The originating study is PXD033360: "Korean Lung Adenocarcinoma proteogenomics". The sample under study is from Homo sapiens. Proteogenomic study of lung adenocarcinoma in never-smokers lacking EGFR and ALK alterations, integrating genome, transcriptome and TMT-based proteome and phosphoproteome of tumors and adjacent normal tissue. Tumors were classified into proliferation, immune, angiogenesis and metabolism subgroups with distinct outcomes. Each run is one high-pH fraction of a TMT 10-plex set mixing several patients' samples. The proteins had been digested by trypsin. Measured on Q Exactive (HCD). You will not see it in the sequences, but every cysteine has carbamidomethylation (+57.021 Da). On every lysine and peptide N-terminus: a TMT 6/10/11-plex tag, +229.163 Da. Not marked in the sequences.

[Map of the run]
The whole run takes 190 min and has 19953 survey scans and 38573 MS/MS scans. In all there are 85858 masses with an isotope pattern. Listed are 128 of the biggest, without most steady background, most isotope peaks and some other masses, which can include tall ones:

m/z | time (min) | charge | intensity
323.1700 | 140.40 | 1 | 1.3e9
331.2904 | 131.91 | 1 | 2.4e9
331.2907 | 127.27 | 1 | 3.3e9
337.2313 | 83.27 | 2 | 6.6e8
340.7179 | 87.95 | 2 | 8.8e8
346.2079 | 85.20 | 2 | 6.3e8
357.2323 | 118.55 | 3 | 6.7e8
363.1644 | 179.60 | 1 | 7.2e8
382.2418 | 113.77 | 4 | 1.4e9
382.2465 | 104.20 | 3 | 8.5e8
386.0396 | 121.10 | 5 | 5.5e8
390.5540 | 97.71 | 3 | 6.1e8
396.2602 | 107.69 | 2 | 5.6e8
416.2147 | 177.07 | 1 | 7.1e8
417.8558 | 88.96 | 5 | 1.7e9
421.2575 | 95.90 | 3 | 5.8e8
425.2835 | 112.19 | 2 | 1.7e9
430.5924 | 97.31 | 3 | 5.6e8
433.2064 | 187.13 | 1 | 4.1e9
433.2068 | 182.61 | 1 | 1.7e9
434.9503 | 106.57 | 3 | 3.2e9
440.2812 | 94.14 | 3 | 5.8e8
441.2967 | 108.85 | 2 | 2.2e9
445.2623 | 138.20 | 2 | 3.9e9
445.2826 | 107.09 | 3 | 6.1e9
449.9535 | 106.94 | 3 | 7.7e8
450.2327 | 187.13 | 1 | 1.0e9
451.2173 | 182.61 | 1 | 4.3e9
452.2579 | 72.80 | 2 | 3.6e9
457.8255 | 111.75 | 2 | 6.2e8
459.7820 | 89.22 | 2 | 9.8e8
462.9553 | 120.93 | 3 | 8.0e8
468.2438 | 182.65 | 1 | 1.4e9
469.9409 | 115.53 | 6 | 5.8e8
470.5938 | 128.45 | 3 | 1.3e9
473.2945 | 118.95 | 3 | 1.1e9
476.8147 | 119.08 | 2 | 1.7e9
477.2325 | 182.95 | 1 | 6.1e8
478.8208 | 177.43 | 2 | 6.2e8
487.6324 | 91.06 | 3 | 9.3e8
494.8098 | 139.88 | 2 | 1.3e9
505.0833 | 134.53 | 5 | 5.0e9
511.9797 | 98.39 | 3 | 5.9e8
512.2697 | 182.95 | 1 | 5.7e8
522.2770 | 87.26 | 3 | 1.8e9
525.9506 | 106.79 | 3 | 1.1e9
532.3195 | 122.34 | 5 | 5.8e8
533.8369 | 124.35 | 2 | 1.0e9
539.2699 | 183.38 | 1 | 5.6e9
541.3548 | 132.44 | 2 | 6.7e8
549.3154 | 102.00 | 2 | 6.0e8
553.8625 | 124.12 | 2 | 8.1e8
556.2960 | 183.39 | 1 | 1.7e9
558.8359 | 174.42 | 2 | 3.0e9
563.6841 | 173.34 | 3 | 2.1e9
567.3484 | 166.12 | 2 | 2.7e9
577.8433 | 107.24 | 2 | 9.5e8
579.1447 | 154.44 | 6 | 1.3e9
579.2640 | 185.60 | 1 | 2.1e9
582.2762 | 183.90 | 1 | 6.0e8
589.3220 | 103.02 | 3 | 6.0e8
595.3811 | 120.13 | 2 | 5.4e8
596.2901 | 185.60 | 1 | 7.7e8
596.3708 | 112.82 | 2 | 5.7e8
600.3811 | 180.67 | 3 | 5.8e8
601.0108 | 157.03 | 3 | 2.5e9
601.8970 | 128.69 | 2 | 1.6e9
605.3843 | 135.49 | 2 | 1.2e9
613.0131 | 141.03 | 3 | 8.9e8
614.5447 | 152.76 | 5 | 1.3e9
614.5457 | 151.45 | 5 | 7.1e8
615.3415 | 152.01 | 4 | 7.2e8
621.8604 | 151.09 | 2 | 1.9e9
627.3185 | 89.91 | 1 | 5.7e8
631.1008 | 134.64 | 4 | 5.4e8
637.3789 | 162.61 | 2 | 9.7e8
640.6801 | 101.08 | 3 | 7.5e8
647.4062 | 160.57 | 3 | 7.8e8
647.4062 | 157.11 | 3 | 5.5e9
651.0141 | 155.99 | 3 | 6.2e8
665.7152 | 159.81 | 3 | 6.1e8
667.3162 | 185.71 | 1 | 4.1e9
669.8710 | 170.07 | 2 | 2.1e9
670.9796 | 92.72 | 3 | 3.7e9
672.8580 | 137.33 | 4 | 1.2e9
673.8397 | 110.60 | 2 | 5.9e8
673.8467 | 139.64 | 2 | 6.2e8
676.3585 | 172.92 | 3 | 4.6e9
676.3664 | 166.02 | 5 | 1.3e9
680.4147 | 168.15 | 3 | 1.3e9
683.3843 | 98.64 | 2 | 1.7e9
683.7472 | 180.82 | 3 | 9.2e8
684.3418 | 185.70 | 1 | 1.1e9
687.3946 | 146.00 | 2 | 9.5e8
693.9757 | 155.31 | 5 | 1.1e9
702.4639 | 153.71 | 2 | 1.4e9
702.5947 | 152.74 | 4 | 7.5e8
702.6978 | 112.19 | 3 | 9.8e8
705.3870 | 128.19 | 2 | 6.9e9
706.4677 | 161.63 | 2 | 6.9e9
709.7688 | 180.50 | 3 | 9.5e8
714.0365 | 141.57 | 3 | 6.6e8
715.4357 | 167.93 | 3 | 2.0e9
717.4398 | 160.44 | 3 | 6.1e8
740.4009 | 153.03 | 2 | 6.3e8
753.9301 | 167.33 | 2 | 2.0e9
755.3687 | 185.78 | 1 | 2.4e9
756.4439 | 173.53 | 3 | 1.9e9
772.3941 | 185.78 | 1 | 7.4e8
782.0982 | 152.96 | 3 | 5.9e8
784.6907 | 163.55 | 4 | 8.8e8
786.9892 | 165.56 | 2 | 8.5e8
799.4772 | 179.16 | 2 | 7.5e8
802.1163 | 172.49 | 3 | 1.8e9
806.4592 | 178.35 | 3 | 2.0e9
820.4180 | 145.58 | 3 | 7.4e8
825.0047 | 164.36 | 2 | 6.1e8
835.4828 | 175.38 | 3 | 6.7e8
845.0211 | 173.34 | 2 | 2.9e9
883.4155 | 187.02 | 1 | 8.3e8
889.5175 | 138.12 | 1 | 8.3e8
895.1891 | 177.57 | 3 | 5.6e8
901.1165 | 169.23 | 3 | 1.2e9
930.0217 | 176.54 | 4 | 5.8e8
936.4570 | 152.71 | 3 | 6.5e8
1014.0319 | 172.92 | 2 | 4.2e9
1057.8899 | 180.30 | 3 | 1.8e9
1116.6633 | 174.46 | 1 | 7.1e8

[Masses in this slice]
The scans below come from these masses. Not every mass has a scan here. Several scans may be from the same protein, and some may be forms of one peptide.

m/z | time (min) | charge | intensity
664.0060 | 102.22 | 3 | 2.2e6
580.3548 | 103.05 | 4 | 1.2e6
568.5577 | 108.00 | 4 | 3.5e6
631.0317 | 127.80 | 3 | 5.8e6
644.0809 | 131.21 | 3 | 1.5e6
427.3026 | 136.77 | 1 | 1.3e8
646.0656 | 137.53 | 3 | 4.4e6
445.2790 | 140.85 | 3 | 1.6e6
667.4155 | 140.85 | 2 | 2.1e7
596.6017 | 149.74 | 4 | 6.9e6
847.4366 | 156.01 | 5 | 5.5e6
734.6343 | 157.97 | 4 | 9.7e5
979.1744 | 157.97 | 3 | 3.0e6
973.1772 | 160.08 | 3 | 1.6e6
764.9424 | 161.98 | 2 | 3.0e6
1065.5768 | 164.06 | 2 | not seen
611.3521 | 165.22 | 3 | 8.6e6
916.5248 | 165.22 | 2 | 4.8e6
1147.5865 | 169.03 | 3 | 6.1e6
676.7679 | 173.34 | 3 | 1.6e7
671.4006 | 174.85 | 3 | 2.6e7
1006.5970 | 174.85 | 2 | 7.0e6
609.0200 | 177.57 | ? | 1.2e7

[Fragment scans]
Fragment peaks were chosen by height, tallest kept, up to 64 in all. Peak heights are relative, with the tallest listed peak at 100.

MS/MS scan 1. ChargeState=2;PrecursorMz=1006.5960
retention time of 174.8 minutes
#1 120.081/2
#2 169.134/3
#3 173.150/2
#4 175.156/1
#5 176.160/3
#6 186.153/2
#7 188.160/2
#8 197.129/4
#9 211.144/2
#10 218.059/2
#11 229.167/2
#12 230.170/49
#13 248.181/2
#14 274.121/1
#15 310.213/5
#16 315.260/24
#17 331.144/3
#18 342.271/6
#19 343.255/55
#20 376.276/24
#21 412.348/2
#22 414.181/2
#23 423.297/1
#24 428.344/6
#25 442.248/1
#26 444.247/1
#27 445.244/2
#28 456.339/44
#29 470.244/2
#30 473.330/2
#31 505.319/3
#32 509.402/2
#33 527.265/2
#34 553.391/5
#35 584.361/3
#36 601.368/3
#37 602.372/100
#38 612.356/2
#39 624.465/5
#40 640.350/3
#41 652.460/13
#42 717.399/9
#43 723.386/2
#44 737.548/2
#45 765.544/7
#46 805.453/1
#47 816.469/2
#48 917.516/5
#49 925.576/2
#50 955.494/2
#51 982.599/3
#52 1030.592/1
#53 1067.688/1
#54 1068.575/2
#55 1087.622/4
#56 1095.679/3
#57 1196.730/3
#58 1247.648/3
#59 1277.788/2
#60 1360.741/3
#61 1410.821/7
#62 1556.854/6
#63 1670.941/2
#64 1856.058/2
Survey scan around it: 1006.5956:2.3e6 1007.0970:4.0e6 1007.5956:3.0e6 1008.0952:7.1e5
Peptide call: ILPVLCGLTVDPEK
Conf.: 0.99
From: N-terminal kinase-like protein (SCYL1, Q96KG9)
Assigned peaks:
y1 +K	376.28
y2 +E	505.32
y3 +P	602.37
y4 +D	717.40
y5 +V	816.47
y6 +T	917.52
y7 +L	1030.59
y8 +G	1087.62
y9 +C	1247.65
y10 +L	1360.74
y12 +PV	1556.85
b1 +I	343.26
b2 +L	456.34
b3 +P	553.39
b4 +V	652.46
b5 +L	765.54
b6 +C	925.58
b7 +G	982.60
b8 +L	1095.68
b9 +T	1196.73
b11 +VD	1410.82
y3-H2O	584.36
b10-H2O	1277.79
a1	315.26
a2	428.34
a4	624.47
a5	737.55
a8	1067.69
internal PV-CO	169.13
internal PV	197.13
internal LP	211.14
internal CG	218.06
internal LC	274.12
internal LPV	310.21
internal LCG	331.14
internal LPVL	423.30
internal PVLC	470.24
internal PVLCG	527.27
internal PVLCGL	640.35
whole tag	230.17

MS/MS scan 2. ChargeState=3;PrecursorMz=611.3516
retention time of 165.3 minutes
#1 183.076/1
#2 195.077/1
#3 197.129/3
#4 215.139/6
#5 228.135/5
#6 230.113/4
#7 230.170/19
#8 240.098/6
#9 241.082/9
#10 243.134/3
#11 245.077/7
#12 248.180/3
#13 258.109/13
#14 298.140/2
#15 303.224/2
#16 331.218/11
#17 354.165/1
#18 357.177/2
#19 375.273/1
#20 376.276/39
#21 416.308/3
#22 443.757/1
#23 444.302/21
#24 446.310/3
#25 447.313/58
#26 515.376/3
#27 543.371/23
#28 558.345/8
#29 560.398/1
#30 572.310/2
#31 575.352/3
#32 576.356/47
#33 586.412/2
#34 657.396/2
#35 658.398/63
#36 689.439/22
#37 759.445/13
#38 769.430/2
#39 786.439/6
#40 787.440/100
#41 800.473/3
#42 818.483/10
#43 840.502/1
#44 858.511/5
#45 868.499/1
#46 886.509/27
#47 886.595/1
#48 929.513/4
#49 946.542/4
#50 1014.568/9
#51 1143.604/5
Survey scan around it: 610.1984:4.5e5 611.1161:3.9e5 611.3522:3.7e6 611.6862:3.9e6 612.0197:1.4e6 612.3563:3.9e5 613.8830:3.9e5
Peptide call: TLVDEVQELEAK
Conf.: 0.99
From: Phospholipid-transporting ATPase IA (ATP8A1, Q9Y2Q0)
Assigned peaks:
y1 +K	376.28
y2 +A	447.31
y3 +E	576.36
y4 +L	689.44
y5 +E	818.48
y6 +Q	946.54
b1 +T	331.22
b2 +L	444.30
b3 +V	543.37
b4 +D	658.40
b5 +E	787.44
b6 +V	886.51
b7 +Q	1014.57
b8 +E	1143.60
y3-H2O	558.35
y5-H2O	800.47
y6-NH3	929.51
b5-H2O	769.43
b6-H2O	868.50
a1	303.22
a2	416.31
a3	515.38
a5	759.45
a6	858.51
internal EL-CO	215.14
internal VQ	228.14
internal QE-CO	230.11
internal QE-H2O	240.10
internal EL	243.13
internal DE	245.08
internal QE	258.11
internal EVQ	357.18
whole tag	230.17

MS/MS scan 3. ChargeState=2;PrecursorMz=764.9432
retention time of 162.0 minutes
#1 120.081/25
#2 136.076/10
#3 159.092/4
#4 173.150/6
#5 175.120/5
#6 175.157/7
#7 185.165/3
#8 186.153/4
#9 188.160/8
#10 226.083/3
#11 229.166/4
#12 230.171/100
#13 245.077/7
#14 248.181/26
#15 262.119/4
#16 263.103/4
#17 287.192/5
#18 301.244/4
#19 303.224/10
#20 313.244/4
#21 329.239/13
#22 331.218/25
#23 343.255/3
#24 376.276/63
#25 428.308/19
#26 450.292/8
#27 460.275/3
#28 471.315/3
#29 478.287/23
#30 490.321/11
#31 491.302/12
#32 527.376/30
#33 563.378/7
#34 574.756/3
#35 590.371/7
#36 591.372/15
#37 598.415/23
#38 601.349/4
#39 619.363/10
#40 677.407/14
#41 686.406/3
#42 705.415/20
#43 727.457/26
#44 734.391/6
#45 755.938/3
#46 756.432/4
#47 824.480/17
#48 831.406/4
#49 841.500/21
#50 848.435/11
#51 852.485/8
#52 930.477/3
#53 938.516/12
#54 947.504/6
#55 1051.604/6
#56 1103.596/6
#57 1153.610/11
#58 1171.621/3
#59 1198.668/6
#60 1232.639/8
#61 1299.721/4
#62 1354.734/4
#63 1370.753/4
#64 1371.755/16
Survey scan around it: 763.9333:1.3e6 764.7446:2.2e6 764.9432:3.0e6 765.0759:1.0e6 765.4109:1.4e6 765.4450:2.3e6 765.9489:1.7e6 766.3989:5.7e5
Peptide call: TFLNFSVDK
Conf.: 0.99
From: Annexin A9 (ANXA9, O76027)
Assigned peaks:
y1 +K	376.28
y2 +D	491.30
y3 +V	590.37
y4 +S	677.41
y5 +F	824.48
y6 +N	938.52
y7 +L	1051.60
y8 +F	1198.67
b1 +T	331.22
b2 +F	478.29
b3 +L	591.37
b4 +N	705.42
b5 +F	852.49
b8 +SVD	1153.61
b2-H2O	460.28
a1	303.22
a2	450.29
a3	563.38
p-H2O^2	755.94
p-NH3^2	756.43
immonium F	120.08
whole tag	230.17

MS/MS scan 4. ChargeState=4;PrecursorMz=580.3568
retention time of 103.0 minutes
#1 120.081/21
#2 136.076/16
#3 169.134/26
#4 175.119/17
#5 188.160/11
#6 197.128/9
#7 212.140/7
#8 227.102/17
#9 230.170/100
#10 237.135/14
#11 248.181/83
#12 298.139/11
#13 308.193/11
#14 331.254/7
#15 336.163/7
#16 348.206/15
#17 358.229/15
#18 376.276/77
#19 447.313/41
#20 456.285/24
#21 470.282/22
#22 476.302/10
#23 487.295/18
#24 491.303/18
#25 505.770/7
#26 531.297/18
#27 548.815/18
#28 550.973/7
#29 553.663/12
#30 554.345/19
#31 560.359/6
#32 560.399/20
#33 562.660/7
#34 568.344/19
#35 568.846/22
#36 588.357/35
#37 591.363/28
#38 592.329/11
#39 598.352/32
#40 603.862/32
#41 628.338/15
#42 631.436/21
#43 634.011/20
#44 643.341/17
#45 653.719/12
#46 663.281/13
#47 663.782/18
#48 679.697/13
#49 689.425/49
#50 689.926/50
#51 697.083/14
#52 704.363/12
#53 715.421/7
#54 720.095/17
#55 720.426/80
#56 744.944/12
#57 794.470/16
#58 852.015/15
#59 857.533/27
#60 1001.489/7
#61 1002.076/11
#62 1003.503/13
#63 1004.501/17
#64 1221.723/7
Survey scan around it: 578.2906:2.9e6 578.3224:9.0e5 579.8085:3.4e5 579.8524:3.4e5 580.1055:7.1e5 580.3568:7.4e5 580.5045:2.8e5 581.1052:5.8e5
Peptide call: QTRPVQPVAPRPEALAK at M+2
Conf.: 0.99
From: Guanine nucleotide exchange factor DBS (MCF2L, O15068)
Assigned peaks:
y1 +K	376.28
y2 +A	447.31
y3 +L	560.40
y4 +A	631.44
y6 +PE	857.53
y9^2 +APR	591.36
y11^2 +PV	689.43
b1 +Q	358.23
b3^2 +TR	308.19
b6^2 +PVQ	470.28
b8^2 +PV	568.34
b9^2 +A	603.86
b11^3 +PR	487.30
b13^3 +PE	562.66
y12-NH3^2	744.94
b3-NH3	598.35
b4-NH3^2	348.21
b5-NH3	794.47
internal PEA	298.14
whole tag	230.17
b8^2 iso1	568.85
y11^2 iso1	689.93

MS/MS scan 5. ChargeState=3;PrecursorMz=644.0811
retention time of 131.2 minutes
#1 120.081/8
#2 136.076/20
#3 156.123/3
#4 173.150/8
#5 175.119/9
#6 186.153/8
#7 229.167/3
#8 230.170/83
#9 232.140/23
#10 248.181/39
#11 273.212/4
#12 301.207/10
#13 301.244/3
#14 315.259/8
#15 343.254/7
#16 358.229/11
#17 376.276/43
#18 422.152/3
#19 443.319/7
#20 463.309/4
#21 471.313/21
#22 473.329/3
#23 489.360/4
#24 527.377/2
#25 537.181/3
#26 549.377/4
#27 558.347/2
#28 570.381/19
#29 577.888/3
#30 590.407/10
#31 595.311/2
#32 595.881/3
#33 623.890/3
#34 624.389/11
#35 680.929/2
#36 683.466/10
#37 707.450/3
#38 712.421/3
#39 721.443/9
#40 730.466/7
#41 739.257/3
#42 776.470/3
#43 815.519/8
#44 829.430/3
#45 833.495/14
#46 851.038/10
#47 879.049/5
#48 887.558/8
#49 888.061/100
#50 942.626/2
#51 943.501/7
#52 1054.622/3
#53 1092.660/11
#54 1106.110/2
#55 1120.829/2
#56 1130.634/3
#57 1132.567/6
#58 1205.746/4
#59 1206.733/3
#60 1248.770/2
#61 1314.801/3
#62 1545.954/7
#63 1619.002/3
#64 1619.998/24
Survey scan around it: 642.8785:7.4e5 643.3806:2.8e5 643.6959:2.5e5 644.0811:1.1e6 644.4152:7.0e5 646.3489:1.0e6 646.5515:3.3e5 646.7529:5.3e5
Peptide call: AGLVIGKGGETIK
Conf.: 0.99
From: Far upstream element-binding protein 1 (FUBP1, Q96AE4) (or a close relative)
Assigned peaks:
y1 +K	376.28
y2 +I	489.36
y3 +T	590.41
y5 +GE	776.47
y6 +G	833.50
y7^2 +K	595.88
y8^2 +G	624.39
y9^2 +I	680.93
y10^2 +V	730.47
y12^2 +GL	815.52
b1 +A	301.21
b2 +G	358.23
b3 +L	471.31
b4 +V	570.38
b5 +I	683.47
b7^2 +GK	549.38
b8^2 +G	577.89
b11^2 +GET	721.44
a1	273.21
a3	443.32
whole tag	230.17

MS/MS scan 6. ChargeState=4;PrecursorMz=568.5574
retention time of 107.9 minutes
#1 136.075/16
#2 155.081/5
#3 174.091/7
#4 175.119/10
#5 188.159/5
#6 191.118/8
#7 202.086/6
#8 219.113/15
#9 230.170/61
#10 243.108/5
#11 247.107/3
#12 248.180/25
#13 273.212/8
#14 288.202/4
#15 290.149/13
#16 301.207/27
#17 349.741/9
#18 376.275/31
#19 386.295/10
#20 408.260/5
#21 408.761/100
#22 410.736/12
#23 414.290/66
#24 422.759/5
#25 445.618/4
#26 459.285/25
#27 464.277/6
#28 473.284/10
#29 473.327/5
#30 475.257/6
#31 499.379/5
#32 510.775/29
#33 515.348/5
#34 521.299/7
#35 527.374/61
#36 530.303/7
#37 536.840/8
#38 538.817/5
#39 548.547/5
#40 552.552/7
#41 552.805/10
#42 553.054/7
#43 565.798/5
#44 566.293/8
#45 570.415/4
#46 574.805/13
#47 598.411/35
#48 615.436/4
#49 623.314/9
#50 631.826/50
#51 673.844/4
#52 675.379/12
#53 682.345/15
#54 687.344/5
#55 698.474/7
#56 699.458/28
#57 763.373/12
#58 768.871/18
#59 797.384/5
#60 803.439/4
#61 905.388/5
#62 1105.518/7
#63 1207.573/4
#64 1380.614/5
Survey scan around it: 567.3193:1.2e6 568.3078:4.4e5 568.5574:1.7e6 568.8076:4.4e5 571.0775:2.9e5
Peptide call: ALLAM[Oxidation]YTNQAEQCRK
Conf.: 0.99
From: Signal recognition particle subunit SRP72 (SRP72, O76094)
Assigned peaks:
y1 +K	376.28
y4^2 +QCR	410.74
y5^2 +E	475.26
y6^2 +A	510.78
y7^2 +Q	574.81
y8^2 +N	631.83
y9^2 +T	682.35
b1 +A	301.21
b2 +L	414.29
b3 +L	527.37
b4 +A	598.41
y2-NH3	515.35
y3-NH3	675.38
y4-NH3	803.44
y7-H2O^2	565.80
y7-NH3^2	566.29
y8-NH3^2	623.31
a1	273.21
a2	386.30
a3	499.38
a4	570.42
p-CH4SO^4	552.55
internal NQ	243.11
immonium Y	136.08
whole tag	230.17
p-CH4SO^4 iso1	552.81
p-CH4SO^4 iso2	553.05

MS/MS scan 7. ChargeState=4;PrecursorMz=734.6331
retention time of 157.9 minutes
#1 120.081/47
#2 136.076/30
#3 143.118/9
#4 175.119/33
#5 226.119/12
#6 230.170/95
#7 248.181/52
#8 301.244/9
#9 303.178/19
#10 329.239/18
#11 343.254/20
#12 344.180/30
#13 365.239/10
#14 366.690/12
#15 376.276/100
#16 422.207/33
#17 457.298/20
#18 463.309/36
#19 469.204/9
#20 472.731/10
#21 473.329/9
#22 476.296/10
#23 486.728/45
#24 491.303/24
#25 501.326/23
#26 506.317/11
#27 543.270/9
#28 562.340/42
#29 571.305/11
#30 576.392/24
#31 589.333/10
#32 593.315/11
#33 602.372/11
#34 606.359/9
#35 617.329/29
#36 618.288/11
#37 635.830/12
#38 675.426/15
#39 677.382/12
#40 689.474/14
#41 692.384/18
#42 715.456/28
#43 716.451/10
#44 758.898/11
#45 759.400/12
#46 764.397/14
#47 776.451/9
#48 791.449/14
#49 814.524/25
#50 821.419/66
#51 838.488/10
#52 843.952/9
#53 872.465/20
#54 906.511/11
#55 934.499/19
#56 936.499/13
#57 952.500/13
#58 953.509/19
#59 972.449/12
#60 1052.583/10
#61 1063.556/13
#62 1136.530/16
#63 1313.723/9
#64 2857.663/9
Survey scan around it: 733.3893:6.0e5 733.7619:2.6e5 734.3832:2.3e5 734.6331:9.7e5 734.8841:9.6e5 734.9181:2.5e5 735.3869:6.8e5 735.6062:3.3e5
Peptide call: VQCFGLEQGGLFVEATPQQDIGRR at M+1
Conf.: 0.99
From: Meteorin-like protein (METRNL, Q641Q3)
Assigned peaks:
y1 +R	175.12
y4 +IGR	501.33
y7 +QQD	872.47
y10^2 +ATP	571.31
y11^2 +E	635.83
y13^2 +FV	758.90
y15^2 +GL	843.95
y17^2 +QG	936.50
b1 +V	329.24
b2 +Q	457.30
b3 +C	617.33
b4 +F	764.40
b5 +G	821.42
b6 +L	934.50
y8-NH3	952.50
a1	301.24
a3	589.33
a6	906.51
internal PQQD	469.20
immonium F	120.08
whole tag	230.17
y13^2 iso1	759.40
y8-NH3 iso1	953.51

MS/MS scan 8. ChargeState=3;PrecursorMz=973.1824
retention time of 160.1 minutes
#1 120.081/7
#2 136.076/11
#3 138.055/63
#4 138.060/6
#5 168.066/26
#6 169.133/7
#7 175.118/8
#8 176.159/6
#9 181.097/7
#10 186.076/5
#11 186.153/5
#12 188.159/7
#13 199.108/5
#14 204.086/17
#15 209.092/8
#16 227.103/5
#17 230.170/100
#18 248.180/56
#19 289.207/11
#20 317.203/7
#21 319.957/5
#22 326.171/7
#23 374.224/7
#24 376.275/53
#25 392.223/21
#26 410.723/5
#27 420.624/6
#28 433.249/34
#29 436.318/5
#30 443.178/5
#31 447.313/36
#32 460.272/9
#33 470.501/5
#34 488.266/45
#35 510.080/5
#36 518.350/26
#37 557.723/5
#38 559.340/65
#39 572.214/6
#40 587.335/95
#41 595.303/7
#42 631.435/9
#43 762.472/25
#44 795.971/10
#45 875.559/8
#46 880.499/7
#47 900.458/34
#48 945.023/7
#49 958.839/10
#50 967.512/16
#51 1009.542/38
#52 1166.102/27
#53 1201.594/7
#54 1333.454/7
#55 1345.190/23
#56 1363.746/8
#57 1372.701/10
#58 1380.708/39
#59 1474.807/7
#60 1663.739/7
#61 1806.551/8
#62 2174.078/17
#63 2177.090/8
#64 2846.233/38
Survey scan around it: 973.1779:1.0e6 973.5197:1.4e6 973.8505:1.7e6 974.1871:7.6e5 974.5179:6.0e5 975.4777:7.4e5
Peptide call: SGGGVPTDEEQATGLEREIMLAAK
Conf.: 0.99
From: Cytochrome c oxidase subunit 5B, mitochondrial (COX5B, P10606)
Assigned peaks:
y1 +K	376.28
y2 +A	447.31
y3 +A	518.35
y4 +L	631.44
y5 +M	762.47
y6 +I	875.56
y14^2	880.50
y15^2 +E	945.02
y16^2 +E	1009.54
y19^2 +PTD	1166.10
b1 +S	317.20
b2 +G	374.22
b4 +GG	488.27
b5 +V	587.34
b8 +PTD	900.46
a1	289.21
a4	460.27
a5	559.34
p-NH3^3	967.51
internal PTDE	443.18
whole tag	230.17

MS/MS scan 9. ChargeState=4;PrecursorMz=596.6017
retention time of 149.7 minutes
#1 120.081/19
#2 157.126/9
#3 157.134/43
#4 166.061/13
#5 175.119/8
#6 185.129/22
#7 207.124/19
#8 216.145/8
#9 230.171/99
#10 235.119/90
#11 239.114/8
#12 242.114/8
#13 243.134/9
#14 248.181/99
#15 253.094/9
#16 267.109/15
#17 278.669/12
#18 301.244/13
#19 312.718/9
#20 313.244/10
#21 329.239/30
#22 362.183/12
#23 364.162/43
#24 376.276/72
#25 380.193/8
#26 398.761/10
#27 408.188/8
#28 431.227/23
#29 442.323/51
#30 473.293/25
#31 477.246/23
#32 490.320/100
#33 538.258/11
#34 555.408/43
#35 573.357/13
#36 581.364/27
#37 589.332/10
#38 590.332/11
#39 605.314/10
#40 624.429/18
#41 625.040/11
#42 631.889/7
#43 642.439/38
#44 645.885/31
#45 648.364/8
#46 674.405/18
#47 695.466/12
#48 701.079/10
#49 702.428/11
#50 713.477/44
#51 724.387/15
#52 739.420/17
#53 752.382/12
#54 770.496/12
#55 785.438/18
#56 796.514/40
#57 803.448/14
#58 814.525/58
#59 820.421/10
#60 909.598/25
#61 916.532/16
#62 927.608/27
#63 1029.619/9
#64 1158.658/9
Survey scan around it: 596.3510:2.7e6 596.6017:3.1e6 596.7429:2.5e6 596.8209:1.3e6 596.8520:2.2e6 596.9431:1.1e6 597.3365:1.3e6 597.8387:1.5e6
Peptide call: VLISATLPHEILEM[Oxidation]TNK
Conf.: 0.90
From: Eukaryotic initiation factor 4A-III (EIF4A3, P38919)
Assigned peaks:
y1 +K	376.28
y2 +N	490.32
y11^2	785.44
b1 +V	329.24
b2 +L	442.32
b3 +I	555.41
b4 +S	642.44
b5 +A	713.48
b6 +T	814.53
b7 +L	927.61
b9^2 +PH	581.36
b10^2 +E	645.89
b11^2 +I	702.43
y2-NH3	473.29
y3-H2O	573.36
y4-CH4SO	674.41
y5-CH4SO	803.45
y6-CH4SO	916.53
y7-CH4SO	1029.62
y8-CH4SO	1158.66
b4-H2O	624.43
b5-H2O	695.47
b6-H2O	796.51
b7-H2O	909.60
a1	301.24
internal PH-CO	207.12
internal PH	235.12
internal HE-CO	239.11
internal EI	243.13
internal HE	267.11
internal HEI-H2O	362.18
internal PHE	364.16
internal HEI	380.19
internal LPHE	477.25
internal PHEIL	590.33
whole tag	230.17

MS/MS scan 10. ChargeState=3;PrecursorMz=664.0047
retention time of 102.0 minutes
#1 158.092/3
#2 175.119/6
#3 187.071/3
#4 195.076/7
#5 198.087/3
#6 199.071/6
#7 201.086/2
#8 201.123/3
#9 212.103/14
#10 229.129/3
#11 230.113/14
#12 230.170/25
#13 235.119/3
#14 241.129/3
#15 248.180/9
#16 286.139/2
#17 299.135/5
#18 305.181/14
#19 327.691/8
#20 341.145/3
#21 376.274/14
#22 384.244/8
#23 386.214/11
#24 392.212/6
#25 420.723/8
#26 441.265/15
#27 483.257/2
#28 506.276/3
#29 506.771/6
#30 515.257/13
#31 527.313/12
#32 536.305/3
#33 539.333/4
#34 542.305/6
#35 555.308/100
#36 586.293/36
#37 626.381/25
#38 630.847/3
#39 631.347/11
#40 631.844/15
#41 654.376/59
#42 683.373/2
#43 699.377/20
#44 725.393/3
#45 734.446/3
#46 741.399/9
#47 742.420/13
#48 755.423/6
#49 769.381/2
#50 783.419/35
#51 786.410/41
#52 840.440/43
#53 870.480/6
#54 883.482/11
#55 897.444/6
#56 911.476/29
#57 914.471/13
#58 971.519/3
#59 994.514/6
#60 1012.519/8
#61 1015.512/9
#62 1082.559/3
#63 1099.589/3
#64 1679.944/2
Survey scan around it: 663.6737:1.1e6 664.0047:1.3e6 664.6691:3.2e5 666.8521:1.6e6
Peptide call: PGGNVEGATQSLAEQM[Oxidation]R
Conf.: 0.90
From: Sequestosome-1 (SQSTM1, Q13501)
Assigned peaks:
y1 +R	175.12
b2 +PG	384.24
b3 +G	441.27
b4 +N	555.31
b5 +V	654.38
b6 +E	783.42
b7 +G	840.44
b8 +A	911.48
b9 +T	1012.52
y1-NH3	158.09
y3-CH4SO	386.21
y4-CH4SO	515.26
y5-CH4SO	586.29
y6-CH4SO	699.38
y7-CH4SO	786.41
y8-CH4SO	914.47
y9-CH4SO	1015.51
b9-H2O	994.51
a4	527.31
a5	626.38
a6	755.42
a8	883.48
internal EG	187.07
internal AE	201.09
internal SL	201.12
internal TQ-H2O	212.10
internal TQ	230.11
internal VEG	286.14
whole tag	230.17

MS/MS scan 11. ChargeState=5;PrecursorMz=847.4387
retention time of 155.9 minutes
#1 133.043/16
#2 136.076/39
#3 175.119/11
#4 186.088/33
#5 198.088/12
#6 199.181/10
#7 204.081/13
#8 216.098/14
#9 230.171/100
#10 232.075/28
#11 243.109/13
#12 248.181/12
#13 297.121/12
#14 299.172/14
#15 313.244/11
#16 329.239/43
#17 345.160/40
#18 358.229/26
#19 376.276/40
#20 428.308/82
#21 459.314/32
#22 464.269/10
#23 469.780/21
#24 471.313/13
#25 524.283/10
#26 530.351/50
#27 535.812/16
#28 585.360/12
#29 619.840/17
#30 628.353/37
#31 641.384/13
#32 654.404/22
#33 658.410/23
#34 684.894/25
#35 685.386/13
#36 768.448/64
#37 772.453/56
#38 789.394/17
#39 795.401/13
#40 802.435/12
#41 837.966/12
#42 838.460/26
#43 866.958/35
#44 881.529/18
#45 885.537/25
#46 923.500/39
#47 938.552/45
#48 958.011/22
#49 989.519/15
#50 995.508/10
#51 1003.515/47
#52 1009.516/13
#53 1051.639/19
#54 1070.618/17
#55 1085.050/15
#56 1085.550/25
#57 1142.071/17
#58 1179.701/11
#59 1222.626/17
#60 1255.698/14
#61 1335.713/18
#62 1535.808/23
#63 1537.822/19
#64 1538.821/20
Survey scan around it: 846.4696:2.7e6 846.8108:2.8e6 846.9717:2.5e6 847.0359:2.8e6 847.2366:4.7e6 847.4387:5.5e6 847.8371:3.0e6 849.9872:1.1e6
Peptide call: VVPENLGLQEGTHELCYNTACALIGQGQLNQAM[Oxidation]K at M+2
Conf.: 0.80
From: Signal recognition particle subunit SRP72 (SRP72, O76094), if the peptide is right
Assigned peaks:
y1 +K	376.28
b1 +V	329.24
b2 +V	428.31
b4 +PE	654.40
b5 +N	768.45
b6 +L	881.53
b7 +G	938.55
b8 +L	1051.64
b9 +Q	1179.70
b13^2	802.44
b14^2 +E	866.96
b15^2 +L	923.50
b16^2 +C	1003.52
b17^2 +Y	1085.05
b18^2 +N	1142.07
y2-CH4SO	459.31
y3-CH4SO	530.35
y4-CH4SO	658.41
y5-CH4SO	772.45
y6-CH4SO	885.54
y8-CH4SO	1070.62
y10-CH4SO	1255.70
internal GQG	243.11
internal GLQ	299.17
internal CAL	345.16
immonium C(cam)	133.04
immonium Y	136.08
whole tag	230.17
b17^2 iso1	1085.55

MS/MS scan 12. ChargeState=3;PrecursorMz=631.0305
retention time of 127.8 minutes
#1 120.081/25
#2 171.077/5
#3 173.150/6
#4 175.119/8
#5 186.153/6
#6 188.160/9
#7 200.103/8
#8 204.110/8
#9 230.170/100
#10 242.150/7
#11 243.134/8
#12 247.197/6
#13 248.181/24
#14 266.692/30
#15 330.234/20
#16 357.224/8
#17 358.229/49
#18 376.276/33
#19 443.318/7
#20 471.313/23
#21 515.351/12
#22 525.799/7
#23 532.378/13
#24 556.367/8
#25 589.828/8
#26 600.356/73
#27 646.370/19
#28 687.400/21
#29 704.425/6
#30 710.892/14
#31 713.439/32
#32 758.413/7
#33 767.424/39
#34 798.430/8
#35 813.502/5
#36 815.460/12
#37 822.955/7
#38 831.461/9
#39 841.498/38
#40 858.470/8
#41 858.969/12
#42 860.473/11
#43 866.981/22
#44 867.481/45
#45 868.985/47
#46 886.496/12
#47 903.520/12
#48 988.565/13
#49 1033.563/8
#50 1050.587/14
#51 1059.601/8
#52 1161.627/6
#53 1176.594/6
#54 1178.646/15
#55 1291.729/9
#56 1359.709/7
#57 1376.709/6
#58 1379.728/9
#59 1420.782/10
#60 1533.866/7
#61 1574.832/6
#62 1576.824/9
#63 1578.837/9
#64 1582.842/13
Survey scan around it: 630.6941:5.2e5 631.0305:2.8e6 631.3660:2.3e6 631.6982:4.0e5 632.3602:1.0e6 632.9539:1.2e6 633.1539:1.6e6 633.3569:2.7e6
Peptide call: QIEIQFAQGDRK
Conf.: 0.99
From: Serine/arginine-rich splicing factor 10 (SRSF10, O75494) (or a close relative)
Assigned peaks:
y1 +K	376.28
y2 +R	532.38
y2^2	266.69
y4 +GD	704.43
y6 +AQ	903.52
y7 +F	1050.59
y7^2	525.80
y8 +Q	1178.65
y8^2	589.83
y9 +I	1291.73
y9^2	646.37
y10 +E	1420.78
y10^2	710.89
y11 +I	1533.87
b1 +Q	358.23
b2 +I	471.31
b3 +E	600.36
b4 +I	713.44
b5 +Q	841.50
b6 +F	988.57
b7 +A	1059.60
b10 +QGD	1359.71
b11^2 +R	758.41
y2-NH3	515.35
y4-NH3	687.40
y5-NH3	815.46
y6-NH3	886.50
y7-NH3	1033.56
y8-NH3	1161.63
a1	330.23
a2	443.32
a5	813.50
internal AQ	200.10
internal IQ	242.15
internal IE	243.13
immonium F	120.08
whole tag	230.17

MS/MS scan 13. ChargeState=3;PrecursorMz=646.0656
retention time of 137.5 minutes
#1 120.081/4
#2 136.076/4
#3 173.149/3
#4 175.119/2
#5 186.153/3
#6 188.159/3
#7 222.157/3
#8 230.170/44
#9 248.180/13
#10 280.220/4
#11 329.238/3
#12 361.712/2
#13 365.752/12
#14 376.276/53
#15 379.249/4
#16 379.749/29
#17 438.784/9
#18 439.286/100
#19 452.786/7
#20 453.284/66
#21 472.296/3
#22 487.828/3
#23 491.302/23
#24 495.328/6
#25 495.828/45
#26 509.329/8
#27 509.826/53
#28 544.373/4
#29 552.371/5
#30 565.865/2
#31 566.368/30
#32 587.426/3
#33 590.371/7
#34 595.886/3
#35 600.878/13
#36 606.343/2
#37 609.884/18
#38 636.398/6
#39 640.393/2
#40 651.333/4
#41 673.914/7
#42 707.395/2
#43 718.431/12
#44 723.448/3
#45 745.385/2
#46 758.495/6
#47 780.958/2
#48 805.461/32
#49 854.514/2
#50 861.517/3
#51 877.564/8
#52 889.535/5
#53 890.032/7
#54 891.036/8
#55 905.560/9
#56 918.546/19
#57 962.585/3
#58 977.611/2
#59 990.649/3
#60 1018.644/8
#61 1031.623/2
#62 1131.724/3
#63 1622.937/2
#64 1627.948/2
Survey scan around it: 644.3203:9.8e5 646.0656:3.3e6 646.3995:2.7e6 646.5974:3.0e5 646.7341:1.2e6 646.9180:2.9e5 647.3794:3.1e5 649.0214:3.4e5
Peptide call: KGNFILSAGVDK
Conf.: 0.99
From: F-box-like/WD repeat-containing protein TBL1XR1 (TBL1XR1, Q9BZK7)
Assigned peaks:
y1 +K	376.28
y2 +D	491.30
y3 +V	590.37
y5 +AG	718.43
y6 +S	805.46
y7 +L	918.55
y8 +I	1031.62
b1 +K	587.43
b3 +GN	758.50
b3^2	379.75
b4 +F	905.56
b4^2	453.28
b5 +I	1018.64
b5^2	509.83
b6 +L	1131.72
b6^2	566.37
b7^2 +S	609.88
b9^2 +AG	673.91
b10^2 +V	723.45
b11^2 +D	780.96
b7-H2O^2	600.88
b8-H2O^2	636.40
a4	877.56
a5	990.65
p-NH3^3	640.39
immonium F	120.08
whole tag	230.17

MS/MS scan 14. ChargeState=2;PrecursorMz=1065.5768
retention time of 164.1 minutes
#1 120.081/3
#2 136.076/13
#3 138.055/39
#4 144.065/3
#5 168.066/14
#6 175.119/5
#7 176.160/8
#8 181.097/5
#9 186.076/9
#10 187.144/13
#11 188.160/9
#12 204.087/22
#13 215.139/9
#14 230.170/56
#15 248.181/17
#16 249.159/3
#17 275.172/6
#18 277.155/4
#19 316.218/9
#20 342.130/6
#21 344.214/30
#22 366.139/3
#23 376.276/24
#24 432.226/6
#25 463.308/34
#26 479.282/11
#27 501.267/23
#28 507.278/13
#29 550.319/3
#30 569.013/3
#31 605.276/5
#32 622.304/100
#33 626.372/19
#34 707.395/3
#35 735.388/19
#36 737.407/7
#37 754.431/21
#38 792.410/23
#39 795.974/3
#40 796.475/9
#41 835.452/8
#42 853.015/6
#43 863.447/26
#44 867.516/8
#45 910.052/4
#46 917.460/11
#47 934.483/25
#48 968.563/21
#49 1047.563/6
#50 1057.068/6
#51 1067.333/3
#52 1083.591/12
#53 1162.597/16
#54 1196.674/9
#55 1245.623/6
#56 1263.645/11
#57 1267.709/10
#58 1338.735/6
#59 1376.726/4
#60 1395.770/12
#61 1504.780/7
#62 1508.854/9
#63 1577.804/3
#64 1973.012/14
Peptide call: NYDIGAALDTIQYSK
Conf.: 0.99
From: Sequestosome-1 (SQSTM1, Q13501)
Assigned peaks:
y1 +K	376.28
y2 +S	463.31
y3 +Y	626.37
y4 +Q	754.43
y5 +I	867.52
y6 +T	968.56
y7 +D	1083.59
y8 +L	1196.67
y9 +A	1267.71
y11 +GA	1395.77
y12 +I	1508.85
b1 +N	344.21
b2 +Y	507.28
b3 +D	622.30
b4 +I	735.39
b5 +G	792.41
b6 +A	863.45
b7 +A	934.48
b8 +L	1047.56
b9 +D	1162.60
b10 +T	1263.65
b11 +I	1376.73
b12 +Q	1504.78
y4-NH3	737.41
b3-NH3	605.28
b7-NH3	917.46
b10-H2O	1245.62
a1	316.22
a2	479.28
a4	707.40
a6	835.45
p-NH3^2	1057.07
internal TI-CO	187.14
internal TI	215.14
immonium Y	136.08
whole tag	230.17

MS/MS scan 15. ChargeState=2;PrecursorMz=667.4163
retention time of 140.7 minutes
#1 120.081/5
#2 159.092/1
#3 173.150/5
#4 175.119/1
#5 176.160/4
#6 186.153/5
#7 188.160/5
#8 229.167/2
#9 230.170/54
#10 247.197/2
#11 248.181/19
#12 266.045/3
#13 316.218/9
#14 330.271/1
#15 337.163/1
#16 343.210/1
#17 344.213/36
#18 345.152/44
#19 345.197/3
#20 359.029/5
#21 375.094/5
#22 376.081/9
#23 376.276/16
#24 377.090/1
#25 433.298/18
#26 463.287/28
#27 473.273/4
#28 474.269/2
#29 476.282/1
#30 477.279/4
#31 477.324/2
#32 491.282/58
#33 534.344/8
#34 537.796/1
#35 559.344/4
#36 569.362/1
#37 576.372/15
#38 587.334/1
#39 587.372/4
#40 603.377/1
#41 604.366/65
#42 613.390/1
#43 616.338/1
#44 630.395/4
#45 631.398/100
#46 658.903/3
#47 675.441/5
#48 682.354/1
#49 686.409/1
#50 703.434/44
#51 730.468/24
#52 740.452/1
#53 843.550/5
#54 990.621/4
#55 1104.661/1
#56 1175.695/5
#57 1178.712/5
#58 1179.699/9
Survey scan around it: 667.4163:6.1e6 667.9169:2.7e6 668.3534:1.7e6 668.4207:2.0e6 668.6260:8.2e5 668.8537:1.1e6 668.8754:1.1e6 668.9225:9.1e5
Peptide call: NFIVPTGK
Conf.: 0.99
From: Far upstream element-binding protein 1 (FUBP1, Q96AE4)
Assigned peaks:
y1 +K	376.28
y2 +G	433.30
y3 +T	534.34
y4 +P	631.40
y5 +V	730.47
y6 +I	843.55
y7 +F	990.62
b1 +N	344.21
b2 +F	491.28
b3 +I	604.37
b4 +V	703.43
y4-H2O	613.39
b2-H2O	473.27
b3-NH3	587.33
b4-NH3	686.41
a1	316.22
a2	463.29
a3	576.37
a4	675.44
p-NH3^2	658.90
immonium F	120.08
whole tag	230.17

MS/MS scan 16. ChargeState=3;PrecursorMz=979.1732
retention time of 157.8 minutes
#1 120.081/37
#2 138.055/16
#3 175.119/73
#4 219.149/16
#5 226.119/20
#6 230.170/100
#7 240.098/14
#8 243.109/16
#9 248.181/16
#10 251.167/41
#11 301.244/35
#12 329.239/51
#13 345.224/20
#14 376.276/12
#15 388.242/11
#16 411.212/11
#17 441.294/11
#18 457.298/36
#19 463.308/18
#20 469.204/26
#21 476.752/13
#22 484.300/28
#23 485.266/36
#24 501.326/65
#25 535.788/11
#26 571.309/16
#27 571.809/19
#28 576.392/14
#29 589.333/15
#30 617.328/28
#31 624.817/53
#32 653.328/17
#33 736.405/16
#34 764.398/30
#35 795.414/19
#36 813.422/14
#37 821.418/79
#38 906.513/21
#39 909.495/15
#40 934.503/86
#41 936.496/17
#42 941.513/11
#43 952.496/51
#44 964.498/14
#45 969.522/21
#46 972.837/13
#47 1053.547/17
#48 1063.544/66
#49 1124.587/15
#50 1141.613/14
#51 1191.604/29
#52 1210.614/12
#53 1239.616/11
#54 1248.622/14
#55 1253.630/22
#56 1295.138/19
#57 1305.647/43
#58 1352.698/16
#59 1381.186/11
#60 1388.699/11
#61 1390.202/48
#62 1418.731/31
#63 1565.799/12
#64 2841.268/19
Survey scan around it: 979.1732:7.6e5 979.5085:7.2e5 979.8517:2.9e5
Peptide call: VQCFGLEQGGLFVEATPQQDIGRR at M+1
Conf.: 0.99
From: Meteorin-like protein (METRNL, Q641Q3)
Assigned peaks:
y1 +R	175.12
y3 +GR	388.24
y4 +I	501.33
y4^2	251.17
y8	969.52
y8^2	485.27
y9^2 +T	535.79
y10 +A	1141.61
y10^2	571.31
y17^2	936.50
y22^2	1239.62
b1 +V	329.24
b2 +Q	457.30
b3 +C	617.33
b4 +F	764.40
b5 +G	821.42
b6 +L	934.50
b7 +E	1063.54
b8 +Q	1191.60
b9 +G	1248.62
b10 +G	1305.65
b11 +L	1418.73
b12 +F	1565.80
y4-NH3	484.30
y8-NH3	952.50
y8-NH3^2	476.75
y9-NH3	1053.55
y10-NH3	1124.59
y11-NH3	1253.63
y12-NH3	1352.70
y23-NH3^2	1295.14
a1	301.24
a3	589.33
a4	736.41
a6	906.51
p-H2O^3	972.84
internal PQ	226.12
internal QGG	243.11
internal PQQD	469.20
immonium F	120.08
whole tag	230.17
y10^2 iso1	571.81

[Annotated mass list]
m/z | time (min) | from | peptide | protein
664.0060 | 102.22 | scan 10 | PGGNVEGATQSLAEQM[Oxidation]R | SQSTM1
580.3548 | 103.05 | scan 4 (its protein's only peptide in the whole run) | QTRPVQPVAPRPEALAK at M+2 | MCF2L (rests on one peptide)
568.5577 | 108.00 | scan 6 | ALLAM[Oxidation]YTNQAEQCRK | SRP72
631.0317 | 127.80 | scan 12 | QIEIQFAQGDRK | SRSF10 (or a close relative)
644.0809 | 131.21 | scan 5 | AGLVIGKGGETIK | FUBP1 (or a close relative)
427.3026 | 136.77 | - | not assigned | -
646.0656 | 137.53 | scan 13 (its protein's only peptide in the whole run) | KGNFILSAGVDK | TBL1XR1 (rests on one peptide)
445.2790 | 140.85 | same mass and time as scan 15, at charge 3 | NFIVPTGK | FUBP1
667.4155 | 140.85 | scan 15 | NFIVPTGK | FUBP1
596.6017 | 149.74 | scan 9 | VLISATLPHEILEM[Oxidation]TNK | EIF4A3
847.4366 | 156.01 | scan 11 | VVPENLGLQEGTHELCYNTACALIGQGQLNQAM[Oxidation]K at M+2 (uncertain) | SRP72, if the peptide is right
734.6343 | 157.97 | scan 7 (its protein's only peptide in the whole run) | VQCFGLEQGGLFVEATPQQDIGRR at M+1 | METRNL (rests on one peptide)
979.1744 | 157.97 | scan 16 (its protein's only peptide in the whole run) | VQCFGLEQGGLFVEATPQQDIGRR at M+1 | METRNL (rests on one peptide)
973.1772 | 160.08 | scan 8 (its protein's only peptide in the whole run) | SGGGVPTDEEQATGLEREIMLAAK | COX5B (rests on one peptide)
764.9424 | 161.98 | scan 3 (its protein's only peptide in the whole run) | TFLNFSVDK | ANXA9 (rests on one peptide)
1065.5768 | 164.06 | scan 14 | NYDIGAALDTIQYSK | SQSTM1
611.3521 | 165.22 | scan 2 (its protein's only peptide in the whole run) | TLVDEVQELEAK | ATP8A1 (rests on one peptide)
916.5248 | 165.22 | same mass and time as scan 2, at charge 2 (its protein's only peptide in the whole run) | TLVDEVQELEAK | ATP8A1 (rests on one peptide)
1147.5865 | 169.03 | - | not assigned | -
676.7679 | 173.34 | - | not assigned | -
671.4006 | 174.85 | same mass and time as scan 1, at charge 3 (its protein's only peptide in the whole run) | ILPVLCGLTVDPEK | SCYL1 (rests on one peptide)
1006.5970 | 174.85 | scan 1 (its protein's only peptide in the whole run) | ILPVLCGLTVDPEK | SCYL1 (rests on one peptide)
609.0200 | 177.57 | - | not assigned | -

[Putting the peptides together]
- Scans 5 and 15: 2 peptides of Far upstream element-binding protein 1 (FUBP1, Q96AE4). These scans cover residues 197-209 and 380-387 of its 644 residues. 1 of the peptides could also come from a close relative.
- Scans 10 and 14: 2 peptides of Sequestosome-1 (SQSTM1, Q13501). These scans cover residues 296-312 and 421-435 of its 440 residues.